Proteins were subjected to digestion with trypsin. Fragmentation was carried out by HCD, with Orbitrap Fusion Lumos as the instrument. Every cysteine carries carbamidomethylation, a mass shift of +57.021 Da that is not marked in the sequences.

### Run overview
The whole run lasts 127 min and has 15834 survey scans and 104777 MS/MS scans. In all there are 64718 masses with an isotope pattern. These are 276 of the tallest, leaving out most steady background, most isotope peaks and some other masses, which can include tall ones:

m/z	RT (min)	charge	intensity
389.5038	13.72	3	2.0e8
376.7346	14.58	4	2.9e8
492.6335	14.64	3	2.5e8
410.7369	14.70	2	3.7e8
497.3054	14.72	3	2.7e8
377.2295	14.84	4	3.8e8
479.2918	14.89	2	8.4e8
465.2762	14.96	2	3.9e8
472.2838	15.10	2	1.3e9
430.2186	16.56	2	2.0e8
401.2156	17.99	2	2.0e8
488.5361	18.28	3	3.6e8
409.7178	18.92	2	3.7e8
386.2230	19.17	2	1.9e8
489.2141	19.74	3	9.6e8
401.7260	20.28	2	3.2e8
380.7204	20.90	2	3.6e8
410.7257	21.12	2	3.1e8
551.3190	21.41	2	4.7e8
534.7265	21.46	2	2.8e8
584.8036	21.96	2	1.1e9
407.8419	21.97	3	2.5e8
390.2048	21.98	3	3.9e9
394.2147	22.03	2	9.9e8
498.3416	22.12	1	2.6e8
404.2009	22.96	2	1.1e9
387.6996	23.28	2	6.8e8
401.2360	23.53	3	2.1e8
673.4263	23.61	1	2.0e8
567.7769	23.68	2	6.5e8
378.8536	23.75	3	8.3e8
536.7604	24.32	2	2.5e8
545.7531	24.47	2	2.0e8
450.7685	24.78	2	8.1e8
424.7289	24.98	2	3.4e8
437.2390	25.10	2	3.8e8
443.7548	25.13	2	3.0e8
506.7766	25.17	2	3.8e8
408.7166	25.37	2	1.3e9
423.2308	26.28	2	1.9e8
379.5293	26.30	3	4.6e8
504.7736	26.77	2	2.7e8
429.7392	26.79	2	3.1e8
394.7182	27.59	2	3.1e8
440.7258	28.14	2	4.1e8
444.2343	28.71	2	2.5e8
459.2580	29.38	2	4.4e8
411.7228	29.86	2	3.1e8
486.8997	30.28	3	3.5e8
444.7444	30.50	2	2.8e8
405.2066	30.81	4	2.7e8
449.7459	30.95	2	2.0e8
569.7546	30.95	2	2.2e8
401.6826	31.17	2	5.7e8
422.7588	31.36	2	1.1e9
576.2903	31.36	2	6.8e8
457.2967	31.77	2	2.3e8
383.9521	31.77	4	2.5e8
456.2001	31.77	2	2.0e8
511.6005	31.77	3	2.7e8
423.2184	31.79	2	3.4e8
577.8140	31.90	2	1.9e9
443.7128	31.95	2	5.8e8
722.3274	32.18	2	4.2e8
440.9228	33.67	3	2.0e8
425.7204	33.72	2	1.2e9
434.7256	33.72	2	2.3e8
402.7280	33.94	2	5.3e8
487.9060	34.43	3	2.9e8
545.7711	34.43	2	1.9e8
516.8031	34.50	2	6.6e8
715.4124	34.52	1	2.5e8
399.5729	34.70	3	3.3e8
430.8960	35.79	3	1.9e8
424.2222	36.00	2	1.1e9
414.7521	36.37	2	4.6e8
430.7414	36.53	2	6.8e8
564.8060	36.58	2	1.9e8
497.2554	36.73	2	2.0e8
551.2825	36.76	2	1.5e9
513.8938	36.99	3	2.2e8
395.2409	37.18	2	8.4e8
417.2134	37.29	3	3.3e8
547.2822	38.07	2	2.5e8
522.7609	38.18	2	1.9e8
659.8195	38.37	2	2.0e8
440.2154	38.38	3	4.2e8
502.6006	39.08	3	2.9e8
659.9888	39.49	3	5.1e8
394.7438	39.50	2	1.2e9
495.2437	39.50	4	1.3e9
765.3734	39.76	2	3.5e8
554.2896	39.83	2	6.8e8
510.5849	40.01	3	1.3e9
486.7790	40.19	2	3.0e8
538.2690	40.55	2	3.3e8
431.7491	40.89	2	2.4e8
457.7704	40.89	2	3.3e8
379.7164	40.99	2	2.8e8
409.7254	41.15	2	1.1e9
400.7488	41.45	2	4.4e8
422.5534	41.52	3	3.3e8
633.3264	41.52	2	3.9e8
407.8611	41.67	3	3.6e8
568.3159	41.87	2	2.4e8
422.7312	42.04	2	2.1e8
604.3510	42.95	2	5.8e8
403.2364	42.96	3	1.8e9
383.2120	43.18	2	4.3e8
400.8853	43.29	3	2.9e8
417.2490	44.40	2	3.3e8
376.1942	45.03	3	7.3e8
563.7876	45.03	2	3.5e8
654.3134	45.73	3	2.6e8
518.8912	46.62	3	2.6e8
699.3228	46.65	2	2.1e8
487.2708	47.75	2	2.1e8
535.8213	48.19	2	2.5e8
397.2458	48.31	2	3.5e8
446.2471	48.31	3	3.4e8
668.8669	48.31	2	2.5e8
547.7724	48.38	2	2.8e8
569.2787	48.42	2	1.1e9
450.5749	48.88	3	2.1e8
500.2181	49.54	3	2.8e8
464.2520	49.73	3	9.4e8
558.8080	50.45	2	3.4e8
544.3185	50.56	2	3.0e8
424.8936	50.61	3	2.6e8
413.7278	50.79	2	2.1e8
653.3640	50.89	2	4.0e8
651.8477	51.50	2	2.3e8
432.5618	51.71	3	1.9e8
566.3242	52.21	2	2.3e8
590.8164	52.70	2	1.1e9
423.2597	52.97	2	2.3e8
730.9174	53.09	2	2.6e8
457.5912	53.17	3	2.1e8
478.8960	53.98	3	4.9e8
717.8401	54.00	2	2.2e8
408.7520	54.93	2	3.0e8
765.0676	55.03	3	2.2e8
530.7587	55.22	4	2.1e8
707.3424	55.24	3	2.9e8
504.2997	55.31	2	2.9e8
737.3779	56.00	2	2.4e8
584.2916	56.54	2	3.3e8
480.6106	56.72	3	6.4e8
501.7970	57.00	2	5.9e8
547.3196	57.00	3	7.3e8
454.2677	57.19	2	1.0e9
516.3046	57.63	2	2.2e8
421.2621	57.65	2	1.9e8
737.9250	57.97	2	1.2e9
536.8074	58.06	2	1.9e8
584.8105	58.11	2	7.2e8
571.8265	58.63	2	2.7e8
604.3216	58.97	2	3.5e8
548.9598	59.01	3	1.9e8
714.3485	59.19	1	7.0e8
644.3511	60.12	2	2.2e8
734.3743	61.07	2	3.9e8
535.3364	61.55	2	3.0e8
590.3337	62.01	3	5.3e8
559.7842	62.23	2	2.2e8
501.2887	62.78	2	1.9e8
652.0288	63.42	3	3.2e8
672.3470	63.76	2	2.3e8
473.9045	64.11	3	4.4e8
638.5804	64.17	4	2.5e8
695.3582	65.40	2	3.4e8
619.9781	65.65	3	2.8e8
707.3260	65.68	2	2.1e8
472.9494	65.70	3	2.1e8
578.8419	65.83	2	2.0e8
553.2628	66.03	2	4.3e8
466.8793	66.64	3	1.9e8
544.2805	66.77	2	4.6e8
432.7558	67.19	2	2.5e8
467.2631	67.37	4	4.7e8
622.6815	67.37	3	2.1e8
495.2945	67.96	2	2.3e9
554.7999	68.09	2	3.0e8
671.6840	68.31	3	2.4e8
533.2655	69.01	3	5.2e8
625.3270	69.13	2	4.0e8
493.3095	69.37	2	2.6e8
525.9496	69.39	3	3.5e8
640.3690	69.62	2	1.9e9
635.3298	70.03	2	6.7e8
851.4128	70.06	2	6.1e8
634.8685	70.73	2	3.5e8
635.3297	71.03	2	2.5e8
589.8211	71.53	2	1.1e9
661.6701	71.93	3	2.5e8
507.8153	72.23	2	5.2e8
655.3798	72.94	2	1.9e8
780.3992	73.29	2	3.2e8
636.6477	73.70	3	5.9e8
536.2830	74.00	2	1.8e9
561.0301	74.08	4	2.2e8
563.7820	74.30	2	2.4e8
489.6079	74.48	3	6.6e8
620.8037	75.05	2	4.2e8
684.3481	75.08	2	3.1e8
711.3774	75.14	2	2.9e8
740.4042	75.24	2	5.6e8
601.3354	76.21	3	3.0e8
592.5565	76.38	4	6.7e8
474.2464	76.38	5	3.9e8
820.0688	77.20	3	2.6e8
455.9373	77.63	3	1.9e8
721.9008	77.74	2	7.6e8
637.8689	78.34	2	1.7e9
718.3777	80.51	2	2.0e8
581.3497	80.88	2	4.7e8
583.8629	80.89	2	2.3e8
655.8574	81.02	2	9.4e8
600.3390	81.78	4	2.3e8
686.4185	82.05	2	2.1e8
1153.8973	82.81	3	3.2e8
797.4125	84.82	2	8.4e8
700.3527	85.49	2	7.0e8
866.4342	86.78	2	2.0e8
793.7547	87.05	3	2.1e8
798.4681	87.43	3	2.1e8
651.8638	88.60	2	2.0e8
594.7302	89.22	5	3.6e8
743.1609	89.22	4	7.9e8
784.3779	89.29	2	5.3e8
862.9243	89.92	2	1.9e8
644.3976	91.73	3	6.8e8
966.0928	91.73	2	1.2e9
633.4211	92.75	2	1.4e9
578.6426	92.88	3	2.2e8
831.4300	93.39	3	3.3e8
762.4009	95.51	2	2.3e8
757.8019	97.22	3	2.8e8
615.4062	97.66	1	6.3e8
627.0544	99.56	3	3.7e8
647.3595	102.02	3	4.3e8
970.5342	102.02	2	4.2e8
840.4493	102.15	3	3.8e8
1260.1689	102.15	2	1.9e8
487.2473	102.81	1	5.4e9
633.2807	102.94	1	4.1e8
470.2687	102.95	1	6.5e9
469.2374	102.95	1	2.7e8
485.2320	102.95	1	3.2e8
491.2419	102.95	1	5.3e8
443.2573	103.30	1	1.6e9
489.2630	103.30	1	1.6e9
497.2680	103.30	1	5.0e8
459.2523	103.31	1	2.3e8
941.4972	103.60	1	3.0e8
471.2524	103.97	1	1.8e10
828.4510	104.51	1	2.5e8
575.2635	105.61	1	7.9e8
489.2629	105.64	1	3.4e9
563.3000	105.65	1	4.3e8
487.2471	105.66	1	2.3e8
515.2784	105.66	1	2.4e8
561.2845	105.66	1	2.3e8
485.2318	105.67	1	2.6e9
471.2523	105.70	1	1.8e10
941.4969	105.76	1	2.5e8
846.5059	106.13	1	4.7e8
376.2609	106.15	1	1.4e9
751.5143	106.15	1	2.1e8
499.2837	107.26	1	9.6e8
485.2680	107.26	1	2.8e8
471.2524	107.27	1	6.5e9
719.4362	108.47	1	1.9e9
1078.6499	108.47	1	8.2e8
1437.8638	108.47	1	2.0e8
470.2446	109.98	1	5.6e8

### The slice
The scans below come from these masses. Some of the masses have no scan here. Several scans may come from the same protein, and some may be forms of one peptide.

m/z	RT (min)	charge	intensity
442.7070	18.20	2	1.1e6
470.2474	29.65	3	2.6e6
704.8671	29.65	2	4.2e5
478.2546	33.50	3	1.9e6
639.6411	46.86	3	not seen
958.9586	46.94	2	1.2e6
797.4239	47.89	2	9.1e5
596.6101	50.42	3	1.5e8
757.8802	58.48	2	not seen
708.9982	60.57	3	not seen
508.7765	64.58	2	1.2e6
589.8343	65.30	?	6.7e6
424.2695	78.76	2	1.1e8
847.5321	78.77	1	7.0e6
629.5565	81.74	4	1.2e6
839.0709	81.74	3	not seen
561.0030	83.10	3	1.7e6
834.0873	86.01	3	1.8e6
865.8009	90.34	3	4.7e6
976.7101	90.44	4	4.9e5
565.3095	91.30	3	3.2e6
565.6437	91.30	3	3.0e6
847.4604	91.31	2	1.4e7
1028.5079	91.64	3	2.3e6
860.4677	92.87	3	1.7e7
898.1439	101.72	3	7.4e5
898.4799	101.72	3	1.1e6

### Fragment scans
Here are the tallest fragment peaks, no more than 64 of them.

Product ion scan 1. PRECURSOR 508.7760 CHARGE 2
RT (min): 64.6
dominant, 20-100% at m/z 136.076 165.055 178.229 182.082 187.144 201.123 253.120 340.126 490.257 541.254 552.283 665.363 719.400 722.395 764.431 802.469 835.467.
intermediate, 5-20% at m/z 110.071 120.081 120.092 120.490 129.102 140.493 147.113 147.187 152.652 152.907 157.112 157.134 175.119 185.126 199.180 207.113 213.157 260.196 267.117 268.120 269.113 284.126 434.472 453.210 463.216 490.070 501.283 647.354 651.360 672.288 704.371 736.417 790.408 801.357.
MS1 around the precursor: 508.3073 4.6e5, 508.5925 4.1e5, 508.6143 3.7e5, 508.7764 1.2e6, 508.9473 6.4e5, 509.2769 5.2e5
Assignment: SHDIVLVAY (99%)
Peak labels: 110.071: immonium H | 136.076: immonium Y | 182.082: y1 | 253.120: y2 | 340.126: b3 | 453.210: b4 | 552.283: b5 | 647.354: b6-H2O | 665.363: b6 | 764.431: b7 | 835.467: b8

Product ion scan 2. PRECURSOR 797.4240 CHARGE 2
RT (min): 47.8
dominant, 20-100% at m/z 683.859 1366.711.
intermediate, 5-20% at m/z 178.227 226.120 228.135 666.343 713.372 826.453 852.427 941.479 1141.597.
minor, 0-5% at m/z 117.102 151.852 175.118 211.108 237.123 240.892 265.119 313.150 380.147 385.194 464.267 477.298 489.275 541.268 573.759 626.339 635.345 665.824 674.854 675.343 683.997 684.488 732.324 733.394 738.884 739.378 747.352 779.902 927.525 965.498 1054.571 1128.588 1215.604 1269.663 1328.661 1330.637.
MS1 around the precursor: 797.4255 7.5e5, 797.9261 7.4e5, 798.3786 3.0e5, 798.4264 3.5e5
Assignment: VQPQSLDLSHNSLR (99%)
Peak labels: 175.118: y1 | 211.108: b2-NH3 | 226.120: internal QP | 228.135: b2 | 313.150: internal PQS | 489.275: y4 | 626.339: y5 | 635.345: b6-H2O | 674.854: y12-H2O++ | 675.343: y12-NH3++ | 683.859: y12++ | 713.372: y6 | 738.884: y13-H2O++ | 739.378: y13-NH3++ | 826.453: y7 | 941.479: y8 | 1054.571: y9 | 1141.597: y10 | 1269.663: y11 | 1366.711: y12

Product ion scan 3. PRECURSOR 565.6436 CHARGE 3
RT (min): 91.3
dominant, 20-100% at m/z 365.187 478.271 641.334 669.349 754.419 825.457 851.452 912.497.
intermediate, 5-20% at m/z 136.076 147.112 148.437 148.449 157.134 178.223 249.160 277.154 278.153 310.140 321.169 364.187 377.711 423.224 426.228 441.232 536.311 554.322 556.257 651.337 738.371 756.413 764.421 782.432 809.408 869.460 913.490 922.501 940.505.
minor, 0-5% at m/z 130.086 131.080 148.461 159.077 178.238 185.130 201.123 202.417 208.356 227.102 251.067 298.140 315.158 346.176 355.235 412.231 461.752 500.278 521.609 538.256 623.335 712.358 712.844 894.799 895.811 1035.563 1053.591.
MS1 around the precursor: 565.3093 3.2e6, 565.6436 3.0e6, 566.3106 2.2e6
Assignment: LPETIDLSALYLSMK selected as M+1 (99%)
Peak labels: 130.086: y1-NH3 | 131.080: internal SA-CO | 136.076: immonium Y | 147.112: y1 | 157.134: internal AL-CO | 159.077: internal SA | 185.130: internal AL | 201.123: internal LS | 227.102: internal PE | 249.160: internal LY-CO | 277.154: internal LY | 278.153: y2 | 321.169: y5++ | 346.176: internal YLS-H2O | 364.187: internal YLS | 365.187: y3 | 377.711: y6++ | 423.224: b4-H2O | 441.232: b4 | 478.271: y4 | 536.311: b5-H2O | 554.322: b5 | 623.335: y5-H2O | 641.334: y5 | 651.337: b6-H2O | 669.349: b6 | 754.419: y6 | 764.421: b7-H2O | 782.432: b7 | 825.457: y7 | 851.452: b8-H2O | 869.460: b8 | 912.497: y8 | 922.501: b9-H2O | 940.505: b9 | 1035.563: b10-H2O | 1053.591: b10

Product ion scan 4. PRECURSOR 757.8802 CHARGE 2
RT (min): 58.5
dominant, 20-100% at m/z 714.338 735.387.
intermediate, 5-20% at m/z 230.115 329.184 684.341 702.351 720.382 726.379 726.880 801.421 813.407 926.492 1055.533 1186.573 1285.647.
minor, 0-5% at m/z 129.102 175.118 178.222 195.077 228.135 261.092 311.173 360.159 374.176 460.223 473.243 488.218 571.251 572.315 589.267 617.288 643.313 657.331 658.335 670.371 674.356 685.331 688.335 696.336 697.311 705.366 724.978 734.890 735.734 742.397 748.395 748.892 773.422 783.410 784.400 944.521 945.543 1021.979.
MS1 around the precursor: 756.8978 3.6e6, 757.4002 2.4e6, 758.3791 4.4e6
Assignment: TQVMELVPPANCR (99%)
Peak labels: 175.118: y1 | 228.135: internal QV | 230.115: b2 | 261.092: internal ME | 311.173: b3-H2O | 329.184: b3 | 360.159: internal VME | 374.176: internal MEL | 460.223: b4 | 473.243: internal VMEL | 488.218: internal QVME | 571.251: b5-H2O | 589.267: b5 | 617.288: y5 | 674.356: a6 | 684.341: b6-H2O | 685.331: b6-NH3 | 697.311: y6-NH3 | 702.351: b6 | 714.338: y6 | 773.422: a7 | 783.410: b7-H2O | 784.400: b7-NH3 | 801.421: b7 | 813.407: y7 | 926.492: y8 | 1055.533: y9 | 1186.573: y10 | 1285.647: y11

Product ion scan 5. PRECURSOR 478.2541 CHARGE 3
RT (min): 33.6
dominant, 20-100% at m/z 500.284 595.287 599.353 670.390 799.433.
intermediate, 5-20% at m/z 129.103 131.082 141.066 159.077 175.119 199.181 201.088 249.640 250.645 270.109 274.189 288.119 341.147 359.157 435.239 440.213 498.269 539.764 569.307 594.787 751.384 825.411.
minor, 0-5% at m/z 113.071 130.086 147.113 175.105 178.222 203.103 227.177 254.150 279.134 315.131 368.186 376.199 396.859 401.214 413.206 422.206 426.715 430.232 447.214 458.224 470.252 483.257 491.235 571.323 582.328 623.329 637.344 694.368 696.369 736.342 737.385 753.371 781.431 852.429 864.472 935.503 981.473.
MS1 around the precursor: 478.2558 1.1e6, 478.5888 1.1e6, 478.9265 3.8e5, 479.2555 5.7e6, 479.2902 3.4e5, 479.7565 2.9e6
Assignment: LIQPEDSSKPYR (99%)
Peak labels: 175.119: y1 | 199.181: a2 | 227.177: b2 | 426.715: y7++ | 435.239: y3 | 491.235: y8++ | 539.764: y9++ | 594.787: y10-H2O++ | 595.287: y10-NH3++ | 696.369: b6 | 737.385: y6 | 852.429: y7 | 981.473: y8

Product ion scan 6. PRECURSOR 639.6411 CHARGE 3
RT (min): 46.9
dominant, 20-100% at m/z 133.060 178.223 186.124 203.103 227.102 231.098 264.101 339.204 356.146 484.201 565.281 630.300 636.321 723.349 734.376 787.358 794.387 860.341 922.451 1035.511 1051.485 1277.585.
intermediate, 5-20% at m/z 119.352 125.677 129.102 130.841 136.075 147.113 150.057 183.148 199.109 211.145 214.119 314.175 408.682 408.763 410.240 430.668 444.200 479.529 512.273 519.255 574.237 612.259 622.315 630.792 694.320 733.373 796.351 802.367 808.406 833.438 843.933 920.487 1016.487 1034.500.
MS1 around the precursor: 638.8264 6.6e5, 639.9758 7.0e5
Assignment: TEAPIQPEEQASASMTAR (99%)
Peak labels: 183.148: internal PI-CO | 199.109: internal PE-CO | 203.103: a2 | 211.145: internal PI | 227.102: internal PE | 231.098: b2 | 339.204: internal PIQ | 356.146: internal PEE | 410.240: internal APIQ | 512.273: b5 | 565.281: y5 | 622.315: b6-H2O | 630.300: y12-H2O++ | 630.792: y12-NH3++ | 636.321: y6 | 694.320: y13-H2O++ | 723.349: y7 | 794.387: y8 | 808.406: y15++ | 922.451: y9 | 1051.485: y10 | 1277.585: y12

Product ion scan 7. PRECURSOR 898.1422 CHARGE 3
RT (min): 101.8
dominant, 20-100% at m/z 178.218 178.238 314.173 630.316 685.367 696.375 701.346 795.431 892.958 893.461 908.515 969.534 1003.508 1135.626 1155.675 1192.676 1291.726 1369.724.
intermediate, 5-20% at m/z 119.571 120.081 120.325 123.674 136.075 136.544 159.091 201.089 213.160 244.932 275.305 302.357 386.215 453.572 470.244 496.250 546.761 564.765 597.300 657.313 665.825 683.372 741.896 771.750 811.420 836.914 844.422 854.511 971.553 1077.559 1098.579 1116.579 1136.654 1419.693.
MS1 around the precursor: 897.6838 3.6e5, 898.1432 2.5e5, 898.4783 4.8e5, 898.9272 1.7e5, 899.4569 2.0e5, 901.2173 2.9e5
Assignment: GSGDRPAVDGSFLAAVGNLIVVTASYR (90%)
Peak labels: 120.081: immonium F | 136.075: immonium Y | 496.250: y4 | 564.765: b12-H2O++ | 597.300: y5 | 630.316: b13++ | 657.313: b14-NH3++ | 665.825: b14++ | 696.375: y6 | 701.346: b15++ | 795.431: y7 | 892.958: b19++ | 893.461: b19++ isotope | 908.515: y8 | 1135.626: y10 | 1192.676: y11 | 1291.726: y12

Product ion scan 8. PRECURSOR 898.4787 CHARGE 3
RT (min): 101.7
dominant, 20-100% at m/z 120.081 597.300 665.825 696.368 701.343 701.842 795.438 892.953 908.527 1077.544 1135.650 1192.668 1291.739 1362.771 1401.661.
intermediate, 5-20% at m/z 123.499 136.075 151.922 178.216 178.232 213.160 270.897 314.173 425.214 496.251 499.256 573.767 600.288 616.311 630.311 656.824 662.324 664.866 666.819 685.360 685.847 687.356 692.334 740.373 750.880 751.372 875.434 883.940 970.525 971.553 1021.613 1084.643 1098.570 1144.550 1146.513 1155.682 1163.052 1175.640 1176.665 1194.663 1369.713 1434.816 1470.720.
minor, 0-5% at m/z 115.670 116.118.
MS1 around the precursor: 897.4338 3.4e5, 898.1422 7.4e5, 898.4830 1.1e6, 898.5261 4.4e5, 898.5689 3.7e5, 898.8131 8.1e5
Assignment: GSGDRPAVDGSFLAAVGNLIVVTASYR selected as M+1 (99%)
Peak labels: 120.081: immonium F | 136.075: immonium Y | 213.160: internal IV | 425.214: y3 | 496.251: y4 | 573.767: b12++ | 597.300: y5 | 630.311: b13++ | 656.824: b14-H2O++ | 665.825: b14++ | 692.334: b15-H2O++ | 696.368: y6 | 701.343: b15++ | 701.842: b15++ isotope | 740.373: b8 | 750.880: b16++ | 795.438: y7 | 883.940: b19-H2O++ | 892.953: b19++ | 908.527: y8 | 1021.613: y9 | 1135.650: y10 | 1146.513: b12 | 1175.640: y11-NH3 | 1192.668: y11 | 1291.739: y12 | 1362.771: y13 | 1401.661: b15

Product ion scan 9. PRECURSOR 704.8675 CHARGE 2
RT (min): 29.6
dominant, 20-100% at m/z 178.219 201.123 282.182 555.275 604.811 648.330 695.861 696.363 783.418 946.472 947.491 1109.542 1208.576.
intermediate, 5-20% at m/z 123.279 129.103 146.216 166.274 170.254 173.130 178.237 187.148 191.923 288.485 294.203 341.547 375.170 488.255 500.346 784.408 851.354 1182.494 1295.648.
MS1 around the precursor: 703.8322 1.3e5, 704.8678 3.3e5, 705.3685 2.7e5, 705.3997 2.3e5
Assignment: ISVYYNEAHGKK (90%)
Peak labels: 129.103: y1-H2O | 173.130: a2 | 201.123: b2 | 282.182: b3-H2O | 555.275: y9++ | 604.811: y10++ | 648.330: y11++ | 695.861: parent-H2O++ | 696.363: parent-NH3++ | 783.418: y7 | 946.472: y8 | 1109.542: y9 | 1295.648: y11

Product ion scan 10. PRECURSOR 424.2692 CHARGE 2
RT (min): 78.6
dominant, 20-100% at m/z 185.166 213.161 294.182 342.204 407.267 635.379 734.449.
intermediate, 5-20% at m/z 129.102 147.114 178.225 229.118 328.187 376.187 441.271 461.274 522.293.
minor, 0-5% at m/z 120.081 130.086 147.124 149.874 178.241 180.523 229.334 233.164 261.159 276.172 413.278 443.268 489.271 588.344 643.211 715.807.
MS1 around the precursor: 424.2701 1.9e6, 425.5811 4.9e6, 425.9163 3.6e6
Assignment: IVIDLFK (95%)
Peak labels: 120.081: immonium F | 129.102: y1-H2O | 130.086: y1-NH3 | 147.114: y1 | 185.166: a2 | 213.161: b2 | 229.118: internal ID | 233.164: internal LF-CO | 261.159: internal LF | 276.172: y2-H2O | 294.182: y2 | 328.187: internal VID | 342.204: internal IDL | 376.187: internal DLF | 407.267: y3 | 413.278: a4 | 441.271: b4 | 489.271: internal IDLF | 522.293: y4 | 635.379: y5 | 734.449: y6

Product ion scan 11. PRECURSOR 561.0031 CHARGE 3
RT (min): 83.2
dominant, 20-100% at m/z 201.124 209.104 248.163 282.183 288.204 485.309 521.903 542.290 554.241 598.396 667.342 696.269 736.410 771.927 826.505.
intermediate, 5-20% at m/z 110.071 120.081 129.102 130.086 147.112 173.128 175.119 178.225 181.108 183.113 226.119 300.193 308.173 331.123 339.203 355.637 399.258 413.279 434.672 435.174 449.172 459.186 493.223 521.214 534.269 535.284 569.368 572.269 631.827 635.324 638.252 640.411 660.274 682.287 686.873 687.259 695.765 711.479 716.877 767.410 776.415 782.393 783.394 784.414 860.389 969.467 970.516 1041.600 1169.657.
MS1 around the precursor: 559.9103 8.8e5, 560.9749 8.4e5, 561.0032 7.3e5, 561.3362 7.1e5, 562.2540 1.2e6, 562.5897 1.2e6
Assignment: VTVVLGASQDIIPQLK (99%)
Peak labels: 129.102: y1-H2O | 130.086: y1-NH3 | 147.112: y1 | 173.128: a2 | 183.113: b2-H2O | 201.124: b2 | 282.183: b3-H2O | 300.193: b3 | 339.203: internal IPQ | 399.258: b4 | 413.279: internal TVVL | 485.309: y4 | 569.368: b6 | 598.396: y5 | 640.411: b7 | 711.479: y6 | 826.505: y7 | 970.516: b10 | 1041.600: y9 | 1169.657: y11

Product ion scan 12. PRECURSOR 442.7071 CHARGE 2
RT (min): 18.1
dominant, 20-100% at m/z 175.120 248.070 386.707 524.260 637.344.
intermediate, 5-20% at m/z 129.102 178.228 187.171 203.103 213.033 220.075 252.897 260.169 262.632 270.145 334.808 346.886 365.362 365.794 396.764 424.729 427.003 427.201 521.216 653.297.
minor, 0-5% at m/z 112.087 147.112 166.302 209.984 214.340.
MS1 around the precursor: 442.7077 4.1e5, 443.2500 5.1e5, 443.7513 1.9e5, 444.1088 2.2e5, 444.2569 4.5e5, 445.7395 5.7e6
Assignment: SCLPHDR (98%)
Peak labels: 112.087: immonium R-NH3 | 175.120: y1 | 220.075: a2 | 248.070: b2 | 262.632: y4++ | 427.201: y3 | 524.260: y4 | 637.344: y5

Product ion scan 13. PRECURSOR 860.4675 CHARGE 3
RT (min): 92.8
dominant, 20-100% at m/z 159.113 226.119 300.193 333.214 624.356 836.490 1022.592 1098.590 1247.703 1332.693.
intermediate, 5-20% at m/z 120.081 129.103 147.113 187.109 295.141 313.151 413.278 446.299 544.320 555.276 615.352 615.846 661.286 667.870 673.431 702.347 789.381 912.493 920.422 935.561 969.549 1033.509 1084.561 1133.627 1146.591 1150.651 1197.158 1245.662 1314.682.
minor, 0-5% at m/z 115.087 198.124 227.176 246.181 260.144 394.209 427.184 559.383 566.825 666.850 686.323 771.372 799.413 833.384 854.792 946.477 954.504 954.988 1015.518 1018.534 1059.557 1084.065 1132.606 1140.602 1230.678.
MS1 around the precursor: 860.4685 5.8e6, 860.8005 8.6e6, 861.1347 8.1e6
Assignment: SVLLMKPEAEFSPQSVYNLLSVK (99%)
Peak labels: 120.081: immonium F | 129.103: y1-H2O | 147.113: y1 | 159.113: a2 | 187.109: b2 | 198.124: internal PQ-CO | 226.119: internal PQ | 227.176: internal LL | 246.181: y2 | 260.144: internal MK | 295.141: internal SPQ-H2O | 300.193: b3 | 313.151: internal SPQ | 333.214: y3 | 413.278: b4 | 427.184: internal PEAE | 446.299: y4 | 544.320: b5 | 559.383: y5 | 566.825: y10-H2O++ | 615.352: y11-H2O++ | 615.846: y11-NH3++ | 624.356: y11++ | 661.286: internal PEAEFS | 666.850: b12++ | 667.870: y12++ | 673.431: y6 | 836.490: y7 | 854.792: parent-NH3+++ | 935.561: y8 | 954.504: y17++ | 969.549: b9 | 1018.534: y18++ | 1022.592: y9 | 1084.065: y19++ | 1084.561: y19++ isotope | 1098.590: b10 | 1133.627: y10-NH3 | 1140.602: y20++ | 1150.651: y10 | 1197.158: y21++ | 1230.678: y11-NH3 | 1245.662: b11 | 1247.703: y11 | 1314.682: b12-H2O | 1332.693: b12

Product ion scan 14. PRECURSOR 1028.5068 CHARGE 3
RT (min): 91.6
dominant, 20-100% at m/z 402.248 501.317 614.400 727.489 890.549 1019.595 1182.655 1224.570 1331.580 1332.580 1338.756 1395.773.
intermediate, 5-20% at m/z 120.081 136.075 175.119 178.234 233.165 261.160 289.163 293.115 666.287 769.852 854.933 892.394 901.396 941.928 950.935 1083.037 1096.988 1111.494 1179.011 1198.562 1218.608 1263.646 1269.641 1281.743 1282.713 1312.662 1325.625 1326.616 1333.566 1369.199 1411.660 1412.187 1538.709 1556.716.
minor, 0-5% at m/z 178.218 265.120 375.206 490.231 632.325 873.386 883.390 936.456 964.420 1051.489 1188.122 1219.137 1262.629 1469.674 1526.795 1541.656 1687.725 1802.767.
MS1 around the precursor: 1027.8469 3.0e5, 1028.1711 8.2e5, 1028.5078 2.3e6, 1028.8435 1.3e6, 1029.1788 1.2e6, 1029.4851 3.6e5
Assignment: FINDYGTHYITSGSMGGVYEYILVLNR selected as M+1 (99%)
Peak labels: 120.081: immonium F | 136.075: immonium Y | 175.119: y1 | 233.165: a2 | 261.160: b2 | 265.120: internal YE-CO | 289.163: y2 | 293.115: internal YE | 375.206: b3 | 402.248: y3 | 490.231: b4 | 501.317: y4 | 614.400: y5 | 727.489: y6 | 769.852: b14-H2O++ | 890.549: y7 | 892.394: b17-H2O++ | 901.396: b17++ | 941.928: b18-H2O++ | 950.935: b18++ | 1019.595: y8 | 1096.988: b20++ | 1111.494: b9 | 1182.655: y9 | 1224.570: b10 | 1281.743: y10 | 1325.625: b11 | 1338.756: y11 | 1395.773: y12 | 1411.660: y25++ | 1469.674: b13 | 1526.795: y13 | 1538.709: b14-H2O | 1556.716: b14 | 1687.725: b15

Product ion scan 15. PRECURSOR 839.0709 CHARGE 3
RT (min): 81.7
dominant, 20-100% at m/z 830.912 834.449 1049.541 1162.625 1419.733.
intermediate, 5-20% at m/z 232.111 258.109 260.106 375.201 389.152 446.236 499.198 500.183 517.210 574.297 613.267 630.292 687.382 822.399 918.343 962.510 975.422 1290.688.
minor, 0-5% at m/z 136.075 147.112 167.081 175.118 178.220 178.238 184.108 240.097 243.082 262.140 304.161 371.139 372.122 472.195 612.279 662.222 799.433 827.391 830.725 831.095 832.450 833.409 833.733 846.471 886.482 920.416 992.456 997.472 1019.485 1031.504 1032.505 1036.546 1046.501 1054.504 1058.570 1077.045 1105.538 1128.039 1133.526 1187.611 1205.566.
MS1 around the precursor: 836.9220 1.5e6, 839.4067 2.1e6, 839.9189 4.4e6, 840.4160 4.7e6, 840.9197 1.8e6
Assignment: RCDDDQQPSILETAHQVLFDK (90%)
Peak labels: 147.112: y1 | 262.140: y2 | 499.198: b8-H2O++ | 662.222: b5 | 799.433: y14++ | 886.482: y7 | 918.343: b7 | 997.472: b17++ | 1058.570: y9 | 1187.611: y10
Likely co-fragmented peptide: QMEQISQFLQAAER (2+), giving 175.118: y1 | 260.106: b2 | 304.161: y2 | 375.201: y3 | 389.152: b3 | 446.236: y4 | 517.210: b4 | 574.297: y5 | 630.292: b5 | 687.382: y6 | 834.449: y7 | 962.510: y8 | 992.456: b8 | 1049.541: y9 | 1105.538: b9 | 1162.625: y10 | 1290.688: y11 | 1419.733: y12

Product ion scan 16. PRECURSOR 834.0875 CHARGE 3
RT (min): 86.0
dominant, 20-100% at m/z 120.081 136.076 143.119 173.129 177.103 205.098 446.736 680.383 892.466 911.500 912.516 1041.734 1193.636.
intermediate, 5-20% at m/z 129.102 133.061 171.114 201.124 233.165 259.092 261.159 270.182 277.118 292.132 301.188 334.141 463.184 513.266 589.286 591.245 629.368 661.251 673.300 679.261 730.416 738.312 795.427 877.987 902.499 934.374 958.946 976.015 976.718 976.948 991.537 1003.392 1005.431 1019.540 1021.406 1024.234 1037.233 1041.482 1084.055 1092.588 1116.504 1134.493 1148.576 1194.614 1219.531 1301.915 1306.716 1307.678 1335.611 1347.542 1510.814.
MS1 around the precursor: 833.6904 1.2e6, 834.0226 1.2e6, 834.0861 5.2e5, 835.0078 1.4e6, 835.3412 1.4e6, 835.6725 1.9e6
Assignment: GFEESEPLTGFLTTVPDGPTHLR (99%)
Peak labels: 120.081: immonium F | 173.129: internal TV-CO | 177.103: a2 | 201.124: internal TV | 205.098: b2 | 233.165: internal FL-CO | 259.092: internal EE | 261.159: internal FL | 277.118: internal FE | 334.141: b3 | 446.736: y8++ | 463.184: b4 | 629.368: internal PLTGFL | 661.251: b6-H2O | 679.261: b6 | 680.383: y6 | 892.466: y8 | 902.499: y17-H2O++ | 911.500: y17++ | 976.015: y18++ | 991.537: y9 | 1019.540: y19++ | 1084.055: y20++ | 1092.588: y10 | 1148.576: y21++ | 1193.636: y11 | 1306.716: y12 | 1510.814: y14

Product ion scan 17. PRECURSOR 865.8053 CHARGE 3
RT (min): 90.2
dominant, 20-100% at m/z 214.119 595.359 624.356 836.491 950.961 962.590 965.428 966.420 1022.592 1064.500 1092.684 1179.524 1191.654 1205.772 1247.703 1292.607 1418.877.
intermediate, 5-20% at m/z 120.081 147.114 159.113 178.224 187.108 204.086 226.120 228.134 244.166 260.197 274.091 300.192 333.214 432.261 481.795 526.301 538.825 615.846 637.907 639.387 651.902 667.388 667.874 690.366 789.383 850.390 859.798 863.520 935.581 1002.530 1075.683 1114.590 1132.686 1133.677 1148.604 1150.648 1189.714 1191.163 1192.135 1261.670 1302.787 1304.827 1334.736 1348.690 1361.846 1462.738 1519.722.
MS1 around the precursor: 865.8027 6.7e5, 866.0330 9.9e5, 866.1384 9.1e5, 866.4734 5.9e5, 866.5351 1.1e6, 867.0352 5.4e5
Compared with scan 13, this peptide measures about 16.01 Da heavier. The peaks in common include that scan's y1, y3, y7, y9, y10, y11, y11++ and y12++. Moved by the same mass, divided by the ion's charge: scan 13's b10 to 1114.590, b12 to 1348.690, y20++ to 1148.604.
Assignment: SVLLM(ox)KPEAEFSPQSVYNLLSVK (90%)
Peak labels: 120.081: immonium F | 147.114: y1 | 159.113: a2 | 187.108: b2 | 300.192: b3 | 333.214: y3 | 615.846: y11-NH3++ | 624.356: y11++ | 667.874: y12++ | 836.491: y7 | 859.798: parent-H2O+++ | 1022.592: y9 | 1114.590: b10 | 1148.604: y20++ | 1150.648: y10 | 1247.703: y11 | 1334.736: y12 | 1348.690: b12
Likely co-fragmented peptide: VNPSRLPVVIGGLLDVDCSEDVIK (3+), giving 214.119: b2 | 260.197: y2 | 667.388: b6 | 690.366: y6 | 863.520: b8 | 965.428: y8 | 1064.500: y9 | 1132.686: b11 | 1179.524: y10 | 1189.714: b12 | 1292.607: y11 | 1302.787: b13

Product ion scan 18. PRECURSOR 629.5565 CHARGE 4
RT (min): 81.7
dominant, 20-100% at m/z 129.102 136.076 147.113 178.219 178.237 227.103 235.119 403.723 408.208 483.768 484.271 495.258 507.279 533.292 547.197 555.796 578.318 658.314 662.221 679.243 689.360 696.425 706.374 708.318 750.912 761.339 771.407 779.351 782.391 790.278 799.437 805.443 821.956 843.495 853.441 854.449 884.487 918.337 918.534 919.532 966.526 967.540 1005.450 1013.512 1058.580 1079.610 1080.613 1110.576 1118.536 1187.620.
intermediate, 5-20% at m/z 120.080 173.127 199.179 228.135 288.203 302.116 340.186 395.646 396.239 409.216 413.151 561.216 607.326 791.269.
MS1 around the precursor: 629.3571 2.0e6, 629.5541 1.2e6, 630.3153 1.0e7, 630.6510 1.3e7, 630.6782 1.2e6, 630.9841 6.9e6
The same neutral mass as scan 15, at another charge and at about the same time. The peaks in common include scan 15's b5, b7, y1, y9, y10 and y14++.
Assignment: RCDDDQQPSILETAHQVLFDK (90%)
Peak labels: 120.080: immonium F | 129.102: y1-H2O | 147.113: y1 | 395.646: b6++ | 409.216: y3 | 533.292: y14+++ | 547.197: b4 | 662.221: b5 | 750.912: y13++ | 790.278: b6 | 799.437: y14++ | 854.449: y15-H2O++ | 918.337: b7 | 1058.580: y9 | 1118.536: b19-H2O++ | 1187.620: y10
Likely co-fragmented peptide: KPAGPSVSELIVQAVSSSK (3+), giving 507.279: y5 | 578.318: y6 | 706.374: y7 | 805.443: y8 | 853.441: b9 | 918.534: y9 | 966.526: b10 | 1079.610: b11

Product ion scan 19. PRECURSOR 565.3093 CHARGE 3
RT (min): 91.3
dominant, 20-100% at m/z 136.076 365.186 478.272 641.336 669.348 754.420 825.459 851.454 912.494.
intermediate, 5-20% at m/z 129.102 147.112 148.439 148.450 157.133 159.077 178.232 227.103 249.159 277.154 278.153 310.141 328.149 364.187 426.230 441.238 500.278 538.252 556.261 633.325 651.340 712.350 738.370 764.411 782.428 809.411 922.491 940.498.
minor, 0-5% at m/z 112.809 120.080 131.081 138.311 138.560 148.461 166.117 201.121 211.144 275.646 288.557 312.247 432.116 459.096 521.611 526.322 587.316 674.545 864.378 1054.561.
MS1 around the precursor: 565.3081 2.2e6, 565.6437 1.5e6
Assignment: LPETIDLSALYLSMK (95%)
Peak labels: 129.102: y1-H2O | 131.081: internal SA-CO | 136.076: immonium Y | 147.112: y1 | 159.077: internal SA | 211.144: b2 | 227.103: internal PE | 249.159: internal LY-CO | 277.154: internal LY | 278.153: y2 | 310.141: internal PET-H2O | 328.149: internal PET | 364.187: internal YLS | 365.186: y3 | 441.238: b4 | 478.272: y4 | 556.261: internal PETID | 641.336: y5 | 651.340: b6-H2O | 669.348: b6 | 754.420: y6 | 764.411: b7-H2O | 782.428: b7 | 825.459: y7 | 851.454: b8-H2O | 912.494: y8 | 922.491: b9-H2O | 940.498: b9

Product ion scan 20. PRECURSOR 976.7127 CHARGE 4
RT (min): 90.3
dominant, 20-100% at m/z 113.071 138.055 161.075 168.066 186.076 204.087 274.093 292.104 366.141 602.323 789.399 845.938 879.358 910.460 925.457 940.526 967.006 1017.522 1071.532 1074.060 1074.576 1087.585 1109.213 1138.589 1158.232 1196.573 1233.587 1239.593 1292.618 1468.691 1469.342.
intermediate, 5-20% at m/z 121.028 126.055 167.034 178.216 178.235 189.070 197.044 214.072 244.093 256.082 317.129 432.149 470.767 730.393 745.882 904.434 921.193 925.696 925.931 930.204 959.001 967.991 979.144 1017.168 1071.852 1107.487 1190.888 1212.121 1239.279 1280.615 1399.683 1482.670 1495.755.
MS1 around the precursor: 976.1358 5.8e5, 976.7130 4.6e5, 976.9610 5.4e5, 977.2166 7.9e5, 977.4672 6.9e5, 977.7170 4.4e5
Assignment: GMQDFNYLHTNCFEITLELSCDKFPLQGELQR (99%)
Peak labels: 161.075: a2 | 189.070: b2 | 244.093: internal QD | 317.129: b3 | 432.149: b4 | 470.767: y8++ | 602.323: y5 | 730.393: y6 | 745.882: y12++ | 789.399: y13++ | 845.938: y14++ | 879.358: b14++ | 910.460: y15++ | 940.526: y8 | 967.006: y16++ | 979.144: y24+++ | 1017.522: y17++ | 1074.060: y18++ | 1087.585: y9 | 1107.487: b18++ | 1109.213: y27+++ | 1138.589: y19++ | 1158.232: y28+++ | 1196.573: y29+++ | 1212.121: y20++ | 1239.279: y30+++ | 1399.683: y23++ | 1482.670: b24++

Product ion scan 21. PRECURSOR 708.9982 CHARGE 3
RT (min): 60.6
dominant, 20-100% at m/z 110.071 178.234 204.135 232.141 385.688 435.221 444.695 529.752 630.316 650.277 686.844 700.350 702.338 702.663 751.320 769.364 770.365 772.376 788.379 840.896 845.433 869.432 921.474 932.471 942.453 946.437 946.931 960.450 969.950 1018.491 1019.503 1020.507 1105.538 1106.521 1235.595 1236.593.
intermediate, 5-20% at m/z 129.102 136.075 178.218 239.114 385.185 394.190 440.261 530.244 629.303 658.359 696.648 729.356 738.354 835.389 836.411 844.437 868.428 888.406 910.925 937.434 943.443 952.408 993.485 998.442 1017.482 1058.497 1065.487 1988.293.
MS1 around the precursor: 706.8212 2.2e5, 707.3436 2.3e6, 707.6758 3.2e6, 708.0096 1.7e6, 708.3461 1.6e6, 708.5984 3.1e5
Assignment: GQEQHWWIGLHTSESDGR selected as M+2 (90%)
Peak labels: 110.071: immonium H | 232.141: y2 | 444.695: y8++ | 529.752: y10++ | 650.277: y6 | 686.844: b11++ | 702.338: parent-H2O+++ | 702.663: parent-NH3+++ | 751.320: y7 | 772.376: y13++ | 840.896: y14++ | 937.434: b16-H2O++ | 946.437: b16++ | 946.931: b16++ isotope | 952.408: b7 | 960.450: y16-H2O++ | 1058.497: y10 | 1065.487: b8 | 1235.595: b10 | 1236.593: b10 isotope

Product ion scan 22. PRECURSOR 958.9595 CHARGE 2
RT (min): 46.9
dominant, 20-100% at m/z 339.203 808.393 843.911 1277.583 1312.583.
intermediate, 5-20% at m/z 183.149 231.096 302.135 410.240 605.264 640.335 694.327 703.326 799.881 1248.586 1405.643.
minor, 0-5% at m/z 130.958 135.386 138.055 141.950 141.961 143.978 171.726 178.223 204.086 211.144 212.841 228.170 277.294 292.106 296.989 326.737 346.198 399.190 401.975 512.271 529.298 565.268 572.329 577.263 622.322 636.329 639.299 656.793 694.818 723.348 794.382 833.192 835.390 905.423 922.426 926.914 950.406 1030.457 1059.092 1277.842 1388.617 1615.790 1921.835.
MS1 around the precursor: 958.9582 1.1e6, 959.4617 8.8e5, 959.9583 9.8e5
The same neutral mass as scan 6, at another charge and at about the same time. The peaks in common include that scan's b2, b5, y5, y7, y8, y12 and y15++.
Assignment: TEAPIQPEEQASASMTAR (99%)
Peak labels: 183.149: internal PI-CO | 211.144: internal PI | 231.096: b2 | 302.135: b3 | 339.203: internal PIQ | 399.190: b4 | 410.240: internal APIQ | 512.271: b5 | 565.268: y5 | 622.322: b6-H2O | 639.299: y12++ | 640.335: b6 | 694.327: y13-H2O++ | 694.818: y13-NH3++ | 703.326: y13++ | 723.348: y7 | 794.382: y8 | 799.881: y15-NH3++ | 808.393: y15++ | 835.390: y16-NH3++ | 843.911: y16++ | 905.423: y9-NH3 | 922.426: y9 | 1277.583: y12 | 1388.617: y13-NH3 | 1405.643: y13 | 1615.790: y15

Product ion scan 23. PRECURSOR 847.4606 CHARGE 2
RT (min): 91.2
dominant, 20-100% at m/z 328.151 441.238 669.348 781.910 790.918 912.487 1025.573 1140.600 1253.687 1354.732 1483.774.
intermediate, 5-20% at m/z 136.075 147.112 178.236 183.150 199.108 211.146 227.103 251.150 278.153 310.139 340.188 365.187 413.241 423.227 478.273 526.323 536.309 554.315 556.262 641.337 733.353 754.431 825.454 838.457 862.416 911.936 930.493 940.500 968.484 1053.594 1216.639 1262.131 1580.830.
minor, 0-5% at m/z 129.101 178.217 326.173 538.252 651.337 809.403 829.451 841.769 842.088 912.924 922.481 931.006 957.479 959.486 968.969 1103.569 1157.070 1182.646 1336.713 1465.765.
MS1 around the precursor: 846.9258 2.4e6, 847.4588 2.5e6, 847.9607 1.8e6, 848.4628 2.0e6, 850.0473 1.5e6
The same neutral mass as scan 19, in a different charge state and at about the same time. The peaks in common include scan 19's b9, y1, y2, y3, y4, y5, y7 and y8.
Assignment: LPETIDLSALYLSMK (99%)
Peak labels: 129.101: y1-H2O | 136.075: immonium Y | 147.112: y1 | 183.150: a2 | 199.108: internal PE-CO | 211.146: b2 | 227.103: internal PE | 278.153: y2 | 310.139: internal PET-H2O | 328.151: internal PET | 340.188: b3 | 365.187: y3 | 413.241: a4 | 423.227: b4-H2O | 441.238: b4 | 478.273: y4 | 526.323: a5 | 536.309: b5-H2O | 554.315: b5 | 556.262: internal PETID | 641.337: y5 | 651.337: b6-H2O | 669.348: b6 | 781.910: y14-H2O++ | 790.918: y14++ | 825.454: y7 | 838.457: parent-H2O++ | 912.487: y8 | 922.481: b9-H2O | 940.500: b9 | 1025.573: y9 | 1053.594: b10 | 1140.600: y10 | 1216.639: b11 | 1253.687: y11 | 1336.713: y12-H2O | 1354.732: y12 | 1465.765: y13-H2O | 1483.774: y13 | 1580.830: y14

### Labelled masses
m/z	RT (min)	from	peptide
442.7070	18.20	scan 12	SCLPHDR
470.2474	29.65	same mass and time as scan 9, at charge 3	ISVYYNEAHGKK
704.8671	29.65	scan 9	ISVYYNEAHGKK
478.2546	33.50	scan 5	LIQPEDSSKPYR
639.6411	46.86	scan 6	TEAPIQPEEQASASMTAR
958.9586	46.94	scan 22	TEAPIQPEEQASASMTAR
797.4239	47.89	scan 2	VQPQSLDLSHNSLR
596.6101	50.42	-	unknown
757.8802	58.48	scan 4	TQVMELVPPANCR
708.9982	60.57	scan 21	GQEQHWWIGLHTSESDGR selected as M+2
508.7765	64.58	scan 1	SHDIVLVAY
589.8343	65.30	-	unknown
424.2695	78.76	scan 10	IVIDLFK
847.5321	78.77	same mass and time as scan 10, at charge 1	IVIDLFK
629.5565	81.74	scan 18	RCDDDQQPSILETAHQVLFDK
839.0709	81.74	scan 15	RCDDDQQPSILETAHQVLFDK
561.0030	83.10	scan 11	VTVVLGASQDIIPQLK
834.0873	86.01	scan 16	GFEESEPLTGFLTTVPDGPTHLR
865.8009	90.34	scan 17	SVLLM(ox)KPEAEFSPQSVYNLLSVK
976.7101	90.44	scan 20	GMQDFNYLHTNCFEITLELSCDKFPLQGELQR
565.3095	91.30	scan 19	LPETIDLSALYLSMK
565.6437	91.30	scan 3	LPETIDLSALYLSMK selected as M+1
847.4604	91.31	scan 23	LPETIDLSALYLSMK
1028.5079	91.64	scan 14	FINDYGTHYITSGSMGGVYEYILVLNR selected as M+1
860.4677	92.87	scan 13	SVLLMKPEAEFSPQSVYNLLSVK
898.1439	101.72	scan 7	GSGDRPAVDGSFLAAVGNLIVVTASYR
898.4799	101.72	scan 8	GSGDRPAVDGSFLAAVGNLIVVTASYR selected as M+1